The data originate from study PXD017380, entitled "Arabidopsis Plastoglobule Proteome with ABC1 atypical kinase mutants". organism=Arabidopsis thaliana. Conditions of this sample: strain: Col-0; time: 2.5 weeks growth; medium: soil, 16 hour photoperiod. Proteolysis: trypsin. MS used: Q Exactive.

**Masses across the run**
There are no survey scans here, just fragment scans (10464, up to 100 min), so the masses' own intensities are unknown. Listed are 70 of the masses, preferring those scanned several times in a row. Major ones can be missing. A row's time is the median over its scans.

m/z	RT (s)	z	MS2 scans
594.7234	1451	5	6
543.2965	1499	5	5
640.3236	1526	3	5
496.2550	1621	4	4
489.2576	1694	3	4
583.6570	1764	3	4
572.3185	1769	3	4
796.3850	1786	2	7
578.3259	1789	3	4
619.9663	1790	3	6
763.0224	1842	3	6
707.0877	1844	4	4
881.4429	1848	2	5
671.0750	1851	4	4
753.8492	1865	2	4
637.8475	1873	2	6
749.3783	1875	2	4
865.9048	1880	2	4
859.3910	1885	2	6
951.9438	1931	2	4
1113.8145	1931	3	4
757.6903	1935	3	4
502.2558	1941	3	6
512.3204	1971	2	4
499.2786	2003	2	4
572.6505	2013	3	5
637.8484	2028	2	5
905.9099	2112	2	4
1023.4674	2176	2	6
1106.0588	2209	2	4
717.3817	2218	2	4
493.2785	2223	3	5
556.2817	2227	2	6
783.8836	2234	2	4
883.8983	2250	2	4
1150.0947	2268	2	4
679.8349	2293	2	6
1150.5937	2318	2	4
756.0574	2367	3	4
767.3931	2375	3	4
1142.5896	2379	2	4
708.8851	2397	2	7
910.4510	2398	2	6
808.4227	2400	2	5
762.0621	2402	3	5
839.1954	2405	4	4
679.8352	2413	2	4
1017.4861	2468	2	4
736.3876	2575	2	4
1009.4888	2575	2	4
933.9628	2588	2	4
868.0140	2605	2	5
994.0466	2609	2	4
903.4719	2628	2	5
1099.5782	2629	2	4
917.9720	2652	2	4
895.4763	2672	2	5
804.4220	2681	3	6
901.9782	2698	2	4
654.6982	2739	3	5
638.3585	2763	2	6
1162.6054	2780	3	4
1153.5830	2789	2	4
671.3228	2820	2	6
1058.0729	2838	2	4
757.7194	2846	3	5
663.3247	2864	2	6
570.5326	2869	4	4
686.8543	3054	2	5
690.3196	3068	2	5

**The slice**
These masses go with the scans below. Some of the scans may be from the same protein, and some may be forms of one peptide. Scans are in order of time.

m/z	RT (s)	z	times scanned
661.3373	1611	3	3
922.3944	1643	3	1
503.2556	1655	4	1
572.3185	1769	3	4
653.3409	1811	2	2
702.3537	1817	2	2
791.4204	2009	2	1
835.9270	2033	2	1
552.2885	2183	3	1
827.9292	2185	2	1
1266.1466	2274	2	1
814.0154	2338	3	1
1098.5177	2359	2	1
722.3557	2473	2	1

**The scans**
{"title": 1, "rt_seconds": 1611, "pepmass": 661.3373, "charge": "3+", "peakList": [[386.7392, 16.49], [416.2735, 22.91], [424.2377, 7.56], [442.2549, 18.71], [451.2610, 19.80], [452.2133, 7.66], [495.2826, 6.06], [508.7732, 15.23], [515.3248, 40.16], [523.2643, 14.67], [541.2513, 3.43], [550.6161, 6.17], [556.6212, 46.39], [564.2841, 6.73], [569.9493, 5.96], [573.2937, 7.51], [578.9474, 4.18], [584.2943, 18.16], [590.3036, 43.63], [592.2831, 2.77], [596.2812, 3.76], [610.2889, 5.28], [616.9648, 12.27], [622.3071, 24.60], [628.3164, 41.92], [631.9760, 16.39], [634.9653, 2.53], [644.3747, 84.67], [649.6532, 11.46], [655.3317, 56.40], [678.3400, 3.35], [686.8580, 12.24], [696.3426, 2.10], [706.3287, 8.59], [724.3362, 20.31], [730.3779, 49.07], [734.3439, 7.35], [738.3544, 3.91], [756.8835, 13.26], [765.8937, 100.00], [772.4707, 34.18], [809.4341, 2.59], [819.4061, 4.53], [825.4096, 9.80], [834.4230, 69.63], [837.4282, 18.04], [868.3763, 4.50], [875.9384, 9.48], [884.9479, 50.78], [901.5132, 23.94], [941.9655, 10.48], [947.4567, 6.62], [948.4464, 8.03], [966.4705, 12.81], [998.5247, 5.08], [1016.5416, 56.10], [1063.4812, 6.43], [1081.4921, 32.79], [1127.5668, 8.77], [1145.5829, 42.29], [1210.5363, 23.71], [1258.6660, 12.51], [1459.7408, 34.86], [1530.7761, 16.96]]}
Top candidate: VNTHASNLEDEKEVLQR
How sure: 99%
Competing matches: none close
Source protein: MAR-binding filament-like protein 1 (MFP1, Q9LW85)
Identified fragments: 386.7392 is y6++, 442.2549 is y7-H2O++, 451.2610 is y7++, 508.7732 is y8++, 523.2643 is b5+, 541.2513 is b10++, 556.6212 is y14+++, 564.2841 is y9-H2O++, 573.2937 is y9++, 590.3036 is y15+++, 592.2831 is b6-H2O+, 628.3164 is y16+++, 644.3747 is y5+, 655.3317 is precursor-H2O+++, 678.3400 is y11-NH3++, 686.8580 is y11++, 696.3426 is a7+, 706.3287 is b7-H2O+, 724.3362 is b7+, 730.3779 is y12++, 734.3439 is b13++, 756.8835 is y13-H2O++, 765.8937 is y13++, 772.4707 is y6+, 809.4341 is a8+, 819.4061 is b8-H2O+, 825.4096 is y14-H2O++, 834.4230 is y14++, 837.4282 is b8+, 875.9384 is y15-H2O++, 884.9479 is y15++, 901.5132 is y7+, 941.9655 is y16++, 948.4464 is b9-H2O+, 966.4705 is b9+, 998.5247 is y8-H2O+, 1016.5416 is y8+, 1063.4812 is b10-H2O+, 1081.4921 is b10+, 1127.5668 is y9-H2O+, 1145.5829 is y9+, 1210.5363 is b11+, 1258.6660 is y10+, 1459.7408 is y12+, 1530.7761 is y13+

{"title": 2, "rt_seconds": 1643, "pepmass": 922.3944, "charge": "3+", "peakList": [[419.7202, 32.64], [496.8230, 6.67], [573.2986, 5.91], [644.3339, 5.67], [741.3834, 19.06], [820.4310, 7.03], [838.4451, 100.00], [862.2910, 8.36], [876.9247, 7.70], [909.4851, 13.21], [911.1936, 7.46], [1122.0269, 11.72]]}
Top candidate: M(+15.99)YQGAGGEAGGPGASGM(+15.99)DDDAPPASGGAGPK
How sure: 60%
Competing matches: something else, 40%
Source protein: Heat shock 70 kDa protein 1 (HSP70-1, P22953), if the peptide is right
Identified fragments: 419.7202 is y10++, 573.2986 is y7+, 644.3339 is y8+, 741.3834 is y9+, 820.4310 is y10-H2O+, 838.4451 is y10+, 909.4851 is y11+

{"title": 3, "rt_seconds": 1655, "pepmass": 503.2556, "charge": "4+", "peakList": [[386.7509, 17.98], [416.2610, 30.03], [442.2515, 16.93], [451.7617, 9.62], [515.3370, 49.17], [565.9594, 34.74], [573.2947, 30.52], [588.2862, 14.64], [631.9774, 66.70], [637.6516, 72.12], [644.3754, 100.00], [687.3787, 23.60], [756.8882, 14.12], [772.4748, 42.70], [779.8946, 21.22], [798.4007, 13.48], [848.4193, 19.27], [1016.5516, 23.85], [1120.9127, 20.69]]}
Relative to scan 1, the neutral mass is about 28.00 Da heavier. The peaks in common include scan 1's y5+, y6+, y8+ and y9++. Shifted by that mass, divided by the ion's charge: that scan's y13++ to 779.8946, y14++ to 848.4193, y14+++ to 565.9594, y16+++ to 637.6516.
Top candidate: VNTHAS(+27.99)NLEDEKEVLQR
How sure: 75%
Competing matches: something else, 25%
Source protein: MAR-binding filament-like protein 1 (MFP1, Q9LW85), if the peptide is right
Identified fragments: 416.2610 is y3+, 442.2515 is y7-H2O++, 515.3370 is y4+, 565.9594 is y14+++, 573.2947 is y9++, 637.6516 is y16+++, 644.3754 is y5+, 772.4748 is y6+, 779.8946 is y13++, 848.4193 is y14++, 1016.5516 is y8+

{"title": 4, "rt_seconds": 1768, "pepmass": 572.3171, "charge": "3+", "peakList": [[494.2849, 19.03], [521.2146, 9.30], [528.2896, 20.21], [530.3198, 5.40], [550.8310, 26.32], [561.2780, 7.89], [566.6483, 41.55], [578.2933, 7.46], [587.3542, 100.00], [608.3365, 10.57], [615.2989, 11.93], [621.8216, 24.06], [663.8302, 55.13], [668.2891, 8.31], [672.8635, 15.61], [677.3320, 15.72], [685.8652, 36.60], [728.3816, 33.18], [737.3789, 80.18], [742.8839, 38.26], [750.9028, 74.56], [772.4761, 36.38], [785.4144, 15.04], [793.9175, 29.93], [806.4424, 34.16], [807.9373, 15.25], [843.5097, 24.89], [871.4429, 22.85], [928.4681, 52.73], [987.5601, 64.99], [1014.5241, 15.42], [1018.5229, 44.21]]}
Top candidate: KLEEDLGSAK(+57.02)GEILR
How sure: 75%
Competing matches: something else, 25%
Source protein: MAR-binding filament-like protein 1 (MFP1, Q9LW85), if the peptide is right
Identified fragments: 494.2849 is y9++, 530.3198 is y4+, 550.8310 is y10++, 566.6483 is precursor-NH3+++, 587.3542 is y5+, 608.3365 is y11++, 615.2989 is b5+, 672.8635 is y12++, 728.3816 is b6+, 737.3789 is y13++, 772.4761 is y6+, 785.4144 is b7+, 793.9175 is y14++, 843.5097 is y7+, 987.5601 is y9+

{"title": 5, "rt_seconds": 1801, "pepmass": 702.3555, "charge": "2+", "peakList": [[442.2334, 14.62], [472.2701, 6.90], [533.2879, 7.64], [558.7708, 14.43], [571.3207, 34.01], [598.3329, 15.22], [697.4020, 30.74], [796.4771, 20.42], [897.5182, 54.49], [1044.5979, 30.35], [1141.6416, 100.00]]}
Top candidate: DM(+15.99)PFTVVGVHSAK
How sure: 99%
Competing matches: none close
Source protein: Protein SUPPRESSOR OF QUENCHING 1, chloroplastic (SOQ1, Q8VZ10)
Identified fragments: 442.2334 is y4+, 571.3207 is y11++, 598.3329 is y6+, 697.4020 is y7+, 796.4771 is y8+, 897.5182 is y9+, 1044.5979 is y10+, 1141.6416 is y11+

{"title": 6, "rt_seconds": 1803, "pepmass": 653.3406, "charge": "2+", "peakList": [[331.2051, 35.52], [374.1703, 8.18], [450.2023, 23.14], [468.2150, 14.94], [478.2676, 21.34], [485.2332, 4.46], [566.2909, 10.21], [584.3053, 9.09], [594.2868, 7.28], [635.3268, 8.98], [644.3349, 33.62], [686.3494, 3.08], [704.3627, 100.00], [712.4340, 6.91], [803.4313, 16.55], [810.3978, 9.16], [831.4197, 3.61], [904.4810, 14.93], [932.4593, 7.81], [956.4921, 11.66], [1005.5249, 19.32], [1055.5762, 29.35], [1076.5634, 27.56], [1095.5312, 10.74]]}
Top candidate: QTATTVPEFPSK
How sure: 99%
Competing matches: none close
Source protein: Protein SUPPRESSOR OF QUENCHING 1, chloroplastic (SOQ1, Q8VZ10)
Identified fragments: 374.1703 is int PEF, 478.2676 is y4+, 485.2332 is b5-H2O+, 584.3053 is b6-H2O+, 644.3349 is precursor-H2O++, 686.3494 is y6-H2O+, 704.3627 is y6+, 803.4313 is y7+, 810.3978 is b8-H2O+, 904.4810 is y8+, 1005.5249 is y9+, 1076.5634 is y10+

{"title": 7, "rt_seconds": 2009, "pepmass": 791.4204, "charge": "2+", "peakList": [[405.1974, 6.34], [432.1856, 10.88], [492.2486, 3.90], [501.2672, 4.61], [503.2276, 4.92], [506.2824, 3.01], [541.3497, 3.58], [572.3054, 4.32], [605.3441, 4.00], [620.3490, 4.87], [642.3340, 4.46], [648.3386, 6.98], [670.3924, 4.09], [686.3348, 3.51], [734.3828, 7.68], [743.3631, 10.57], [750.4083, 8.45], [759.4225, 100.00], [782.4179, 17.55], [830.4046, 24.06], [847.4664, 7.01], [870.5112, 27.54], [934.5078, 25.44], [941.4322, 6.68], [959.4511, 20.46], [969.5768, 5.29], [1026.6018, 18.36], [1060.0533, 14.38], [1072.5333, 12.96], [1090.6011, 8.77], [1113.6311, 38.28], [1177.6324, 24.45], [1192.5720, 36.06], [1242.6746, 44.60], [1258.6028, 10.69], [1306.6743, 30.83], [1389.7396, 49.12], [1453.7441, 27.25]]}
Top candidate: KFESGVSLEVIAM(+15.99)R
How sure: 99%
Competing matches: none close
Source protein: ATP-dependent zinc metalloprotease FTSH 8, chloroplastic (FTSH8, Q8W585)
Identified fragments: 492.2486 is b4+, 506.2824 is y4+, 541.3497 is y5-CH4SO+, 605.3441 is y5+, 648.3386 is b6+, 670.3924 is y6-CH4SO+, 759.4225 is precursor-CH4SO++, 782.4179 is precursor-H2O++, 870.5112 is y8-CH4SO+, 934.5078 is y8+, 969.5768 is y9-CH4SO+, 1026.6018 is y10-CH4SO+, 1090.6011 is y10+, 1113.6311 is y11-CH4SO+, 1177.6324 is y11+, 1242.6746 is b12-H2O+, 1306.6743 is y12+, 1389.7396 is y13-CH4SO+, 1453.7441 is y13+

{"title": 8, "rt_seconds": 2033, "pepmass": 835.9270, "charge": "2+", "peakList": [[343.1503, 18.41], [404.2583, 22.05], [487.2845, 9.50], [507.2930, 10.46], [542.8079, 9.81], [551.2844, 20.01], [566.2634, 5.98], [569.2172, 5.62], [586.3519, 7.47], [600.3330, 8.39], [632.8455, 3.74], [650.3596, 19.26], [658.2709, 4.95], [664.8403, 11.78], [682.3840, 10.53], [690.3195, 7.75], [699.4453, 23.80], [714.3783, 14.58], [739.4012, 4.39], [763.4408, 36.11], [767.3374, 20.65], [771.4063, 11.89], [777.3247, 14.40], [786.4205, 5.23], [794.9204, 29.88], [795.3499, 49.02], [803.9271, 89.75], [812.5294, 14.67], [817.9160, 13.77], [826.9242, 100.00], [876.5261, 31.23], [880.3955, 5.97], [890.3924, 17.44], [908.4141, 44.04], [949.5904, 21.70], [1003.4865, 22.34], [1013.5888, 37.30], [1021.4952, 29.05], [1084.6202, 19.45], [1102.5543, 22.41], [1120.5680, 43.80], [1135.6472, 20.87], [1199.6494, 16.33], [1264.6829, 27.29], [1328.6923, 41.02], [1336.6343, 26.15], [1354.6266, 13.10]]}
Top candidate: ENVEDAHILVM(+15.99)SLGK
How sure: 99%
Competing matches: none close
Source protein: MAR-binding filament-like protein 1 (MFP1, Q9LW85)
Identified fragments: 404.2583 is y4+, 507.2930 is y9++, 542.8079 is y10++, 551.2844 is y5+, 569.2172 is b5-H2O+, 600.3330 is y11++, 650.3596 is y6+, 658.2709 is b6+, 664.8403 is y12++, 682.3840 is y13-CH4SO++, 699.4453 is y7-CH4SO+, 714.3783 is y13++, 739.4012 is y14-CH4SO++, 763.4408 is y7+, 771.4063 is y14++, 777.3247 is b7-H2O+, 803.9271 is precursor-CH4SO++, 812.5294 is y8-CH4SO+, 826.9242 is precursor-H2O++, 876.5261 is y8+, 890.3924 is b8-H2O+, 908.4141 is b8+, 949.5904 is y9-CH4SO+, 1003.4865 is b9-H2O+, 1013.5888 is y9+, 1021.4952 is b9+, 1084.6202 is y10+, 1102.5543 is b10-H2O+, 1120.5680 is b10+, 1135.6472 is y11-CH4SO+, 1199.6494 is y11+, 1328.6923 is y12+, 1336.6343 is b12-H2O+, 1354.6266 is b12+

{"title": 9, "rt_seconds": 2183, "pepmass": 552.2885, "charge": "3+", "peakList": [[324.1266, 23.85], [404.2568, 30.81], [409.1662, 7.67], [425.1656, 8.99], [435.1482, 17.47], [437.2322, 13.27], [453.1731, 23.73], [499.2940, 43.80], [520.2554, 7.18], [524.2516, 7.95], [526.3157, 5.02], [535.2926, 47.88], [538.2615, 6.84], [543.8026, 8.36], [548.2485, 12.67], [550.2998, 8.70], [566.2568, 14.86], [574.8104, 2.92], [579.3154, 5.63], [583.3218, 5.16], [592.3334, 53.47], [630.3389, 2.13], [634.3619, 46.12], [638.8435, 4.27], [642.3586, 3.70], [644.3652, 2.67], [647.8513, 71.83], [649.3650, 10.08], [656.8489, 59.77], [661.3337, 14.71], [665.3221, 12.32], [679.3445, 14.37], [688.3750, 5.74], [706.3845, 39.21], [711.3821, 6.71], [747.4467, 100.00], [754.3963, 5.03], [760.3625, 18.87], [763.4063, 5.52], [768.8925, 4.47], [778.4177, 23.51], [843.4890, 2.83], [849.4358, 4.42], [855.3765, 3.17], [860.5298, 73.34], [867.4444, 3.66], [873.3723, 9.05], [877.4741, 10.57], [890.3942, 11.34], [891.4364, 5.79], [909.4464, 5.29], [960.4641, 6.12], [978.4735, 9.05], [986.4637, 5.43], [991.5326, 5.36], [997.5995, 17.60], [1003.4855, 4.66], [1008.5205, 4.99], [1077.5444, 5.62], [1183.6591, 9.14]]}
Compared with scan 8, the neutral mass is about 16.00 Da lighter. Recurring here: scan 8's y4+. Moved by the same mass: that scan's y5+ to 535.2926, y6+ to 634.3619, y7+ to 747.4467, y8+ to 860.5298, y9+ to 997.5995.
Top candidate: ENVEDAHILVMSLGK
How sure: 99%
Competing matches: none close
Source protein: MAR-binding filament-like protein 1 (MFP1, Q9LW85)
Identified fragments: 404.2568 is y4+, 453.1731 is int EDAH, 499.2940 is y9++, 535.2926 is y5+, 583.3218 is y11-H2O++, 592.3334 is y11++, 634.3619 is y6+, 647.8513 is y12-H2O++, 656.8489 is y12++, 706.3845 is y13++, 747.4467 is y7+, 754.3963 is y14-H2O++, 763.4063 is y14++, 843.4890 is y8-NH3+, 860.5298 is y8+, 890.3942 is b8-H2O+, 997.5995 is y9+, 1003.4855 is b9-H2O+, 1183.6591 is y11+

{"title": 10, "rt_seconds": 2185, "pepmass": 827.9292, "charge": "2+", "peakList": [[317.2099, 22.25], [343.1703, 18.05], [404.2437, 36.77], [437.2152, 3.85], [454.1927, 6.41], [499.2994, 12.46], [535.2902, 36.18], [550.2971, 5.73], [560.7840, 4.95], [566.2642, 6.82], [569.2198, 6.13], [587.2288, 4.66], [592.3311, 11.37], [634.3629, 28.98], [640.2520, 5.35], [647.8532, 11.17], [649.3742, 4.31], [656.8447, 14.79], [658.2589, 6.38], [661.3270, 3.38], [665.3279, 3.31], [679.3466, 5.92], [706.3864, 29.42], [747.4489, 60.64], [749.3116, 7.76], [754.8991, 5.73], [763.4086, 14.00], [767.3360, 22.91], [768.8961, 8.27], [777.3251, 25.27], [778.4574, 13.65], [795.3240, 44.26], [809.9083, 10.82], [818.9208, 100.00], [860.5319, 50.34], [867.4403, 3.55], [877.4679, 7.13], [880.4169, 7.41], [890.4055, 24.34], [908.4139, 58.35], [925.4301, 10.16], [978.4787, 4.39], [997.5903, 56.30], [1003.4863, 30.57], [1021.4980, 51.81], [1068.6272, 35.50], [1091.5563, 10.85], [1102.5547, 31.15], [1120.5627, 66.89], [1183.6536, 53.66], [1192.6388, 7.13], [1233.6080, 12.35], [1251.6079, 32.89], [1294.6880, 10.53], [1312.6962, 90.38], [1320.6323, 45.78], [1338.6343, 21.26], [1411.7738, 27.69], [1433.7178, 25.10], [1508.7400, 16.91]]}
Same neutral mass as scan 9, at another charge and at about the same time. Recurring here: scan 9's y8+, y9+, y9++, y11+, y11++, y12++, y13++ and y14++.
Top candidate: ENVEDAHILVMSLGK
How sure: 99%
Competing matches: none close
Source protein: MAR-binding filament-like protein 1 (MFP1, Q9LW85)
Identified fragments: 404.2437 is y4+, 437.2152 is int DAHI, 454.1927 is b4-H2O+, 499.2994 is y9++, 535.2902 is y5+, 560.7840 is b10++, 569.2198 is b5-H2O+, 587.2288 is b5+, 592.3311 is y11++, 634.3629 is y6+, 640.2520 is b6-H2O+, 647.8532 is y12-H2O++, 656.8447 is y12++, 658.2589 is b6+, 706.3864 is y13++, 747.4489 is y7+, 754.8991 is y14-NH3++, 763.4086 is y14++, 767.3360 is a7+, 777.3251 is b7-H2O+, 795.3240 is b7+, 818.9208 is precursor-H2O++, 860.5319 is y8+, 880.4169 is a8+, 890.4055 is b8-H2O+, 908.4139 is b8+, 997.5903 is y9+, 1003.4863 is b9-H2O+, 1021.4980 is b9+, 1068.6272 is y10+, 1102.5547 is b10-H2O+, 1120.5627 is b10+, 1183.6536 is y11+, 1233.6080 is b11-H2O+, 1251.6079 is b11+, 1294.6880 is y12-H2O+, 1312.6962 is y12+, 1320.6323 is b12-H2O+, 1338.6343 is b12+, 1411.7738 is y13+, 1433.7178 is b13-H2O+, 1508.7400 is b14+

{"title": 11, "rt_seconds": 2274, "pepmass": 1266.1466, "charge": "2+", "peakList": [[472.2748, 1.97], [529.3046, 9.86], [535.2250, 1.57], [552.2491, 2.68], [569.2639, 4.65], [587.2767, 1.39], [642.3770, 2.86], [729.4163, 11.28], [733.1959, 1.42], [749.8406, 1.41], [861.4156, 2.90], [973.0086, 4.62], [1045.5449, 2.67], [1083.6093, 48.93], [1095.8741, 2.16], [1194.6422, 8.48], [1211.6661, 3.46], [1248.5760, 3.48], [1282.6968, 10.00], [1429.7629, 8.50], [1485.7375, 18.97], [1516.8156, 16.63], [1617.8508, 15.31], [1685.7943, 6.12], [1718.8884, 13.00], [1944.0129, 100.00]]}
Top candidate: NLNGSTPQTTSFAQPSGISLGPDLK selected as M+1
How sure: 99%
Competing matches: none close
Source protein: Protein SUPPRESSOR OF QUENCHING 1, chloroplastic (SOQ1, Q8VZ10)
Identified fragments: 472.2748 is y4+, 529.3046 is y5+, 569.2639 is b6-H2O+, 587.2767 is b6+, 642.3770 is y6+, 729.4163 is y7+, 1083.6093 is y11+, 1194.6422 is y12-NH3+, 1211.6661 is y12+, 1248.5760 is b12+, 1282.6968 is y13+, 1429.7629 is y14+, 1516.8156 is y15+, 1617.8508 is y16+, 1718.8884 is y17+, 1944.0129 is y19+

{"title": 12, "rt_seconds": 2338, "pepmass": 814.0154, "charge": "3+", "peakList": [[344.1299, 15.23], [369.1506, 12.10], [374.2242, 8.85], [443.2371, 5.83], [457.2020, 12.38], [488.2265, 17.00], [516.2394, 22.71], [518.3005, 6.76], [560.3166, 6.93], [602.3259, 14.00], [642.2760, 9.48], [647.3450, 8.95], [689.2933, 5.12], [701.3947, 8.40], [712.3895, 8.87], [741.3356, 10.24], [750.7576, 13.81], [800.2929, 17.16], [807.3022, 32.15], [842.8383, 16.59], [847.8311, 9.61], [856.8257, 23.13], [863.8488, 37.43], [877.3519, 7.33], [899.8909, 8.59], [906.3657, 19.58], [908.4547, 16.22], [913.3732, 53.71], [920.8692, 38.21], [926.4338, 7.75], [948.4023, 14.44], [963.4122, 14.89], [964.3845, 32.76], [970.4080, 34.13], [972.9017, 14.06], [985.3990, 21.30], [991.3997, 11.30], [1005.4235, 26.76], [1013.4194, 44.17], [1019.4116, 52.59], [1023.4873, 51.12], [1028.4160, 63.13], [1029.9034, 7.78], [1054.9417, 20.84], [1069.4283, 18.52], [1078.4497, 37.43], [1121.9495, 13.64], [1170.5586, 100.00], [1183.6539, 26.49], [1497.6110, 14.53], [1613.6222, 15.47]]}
Top candidate: not identified

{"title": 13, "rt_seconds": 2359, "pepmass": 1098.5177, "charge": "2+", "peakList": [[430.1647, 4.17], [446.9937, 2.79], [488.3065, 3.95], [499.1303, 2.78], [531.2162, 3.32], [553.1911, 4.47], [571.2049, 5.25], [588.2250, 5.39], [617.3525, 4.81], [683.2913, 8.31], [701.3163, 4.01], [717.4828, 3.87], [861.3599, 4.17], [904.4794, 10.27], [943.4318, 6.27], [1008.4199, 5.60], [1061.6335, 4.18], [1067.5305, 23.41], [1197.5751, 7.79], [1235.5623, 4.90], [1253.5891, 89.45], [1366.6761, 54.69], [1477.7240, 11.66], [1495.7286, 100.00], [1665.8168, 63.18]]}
Top candidate: NGEETGIELGEYSEAEELVK
How sure: 99%
Competing matches: none close
Source protein: Protein PAM71-homolog, chloroplastic (PAM71-HL, Q9T0H9)
Identified fragments: 430.1647 is b4+, 488.3065 is y4+, 571.2049 is b6-NH3+, 588.2250 is b6+, 617.3525 is y5+, 683.2913 is b7-H2O+, 701.3163 is b7+, 904.4794 is y8+, 943.4318 is b9+, 1067.5305 is y9+, 1235.5623 is y11-H2O+, 1253.5891 is y11+, 1366.6761 is y12+, 1477.7240 is y13-H2O+, 1495.7286 is y13+, 1665.8168 is y15+

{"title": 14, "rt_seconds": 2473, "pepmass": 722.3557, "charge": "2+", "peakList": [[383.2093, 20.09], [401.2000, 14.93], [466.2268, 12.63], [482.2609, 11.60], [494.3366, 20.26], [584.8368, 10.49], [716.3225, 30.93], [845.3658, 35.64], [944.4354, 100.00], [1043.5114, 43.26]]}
Top candidate: ALDTVVESYFDGK
How sure: 90%
Competing matches: none close
Source protein: Probable starch synthase 4, chloroplastic/amyloplastic (SS4, Q0WVX5)
Identified fragments: 401.2000 is b4+, 466.2268 is y4+, 482.2609 is b5-H2O+, 716.3225 is y6+, 845.3658 is y7+, 944.4354 is y8+, 1043.5114 is y9+

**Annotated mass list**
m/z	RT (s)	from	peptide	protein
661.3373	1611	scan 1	VNTHASNLEDEKEVLQR	MFP1
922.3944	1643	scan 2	M(+15.99)YQGAGGEAGGPGASGM(+15.99)DDDAPPASGGAGPK (uncertain)	HSP70-1, if the peptide is right
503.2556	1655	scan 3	VNTHAS(+27.99)NLEDEKEVLQR (uncertain)	MFP1, if the peptide is right
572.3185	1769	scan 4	KLEEDLGSAK(+57.02)GEILR (uncertain)	MFP1, if the peptide is right
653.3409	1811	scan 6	QTATTVPEFPSK	SOQ1
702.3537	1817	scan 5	DM(+15.99)PFTVVGVHSAK	SOQ1
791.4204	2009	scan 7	KFESGVSLEVIAM(+15.99)R	FTSH8
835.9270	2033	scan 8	ENVEDAHILVM(+15.99)SLGK	MFP1
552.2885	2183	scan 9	ENVEDAHILVMSLGK	MFP1
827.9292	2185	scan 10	ENVEDAHILVMSLGK	MFP1
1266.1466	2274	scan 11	NLNGSTPQTTSFAQPSGISLGPDLK selected as M+1	SOQ1
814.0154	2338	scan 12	unknown	-
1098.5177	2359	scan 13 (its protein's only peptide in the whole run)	NGEETGIELGEYSEAEELVK	PAM71-HL (rests on one peptide)
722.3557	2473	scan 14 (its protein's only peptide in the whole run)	ALDTVVESYFDGK	SS4 (rests on one peptide)

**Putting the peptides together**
- Scans 1, 8, 9 and 10: 2 peptides of MAR-binding filament-like protein 1 (MFP1, Q9LW85). These scans cover residues 618-634 and 648-662 of its 726 residues. Scans 3 and 4 may belong here too.
- Scans 5, 6 and 11: 3 peptides of Protein SUPPRESSOR OF QUENCHING 1, chloroplastic (SOQ1, Q8VZ10). These scans cover residues 391-402, 450-462 and 727-751 of its 1055 residues.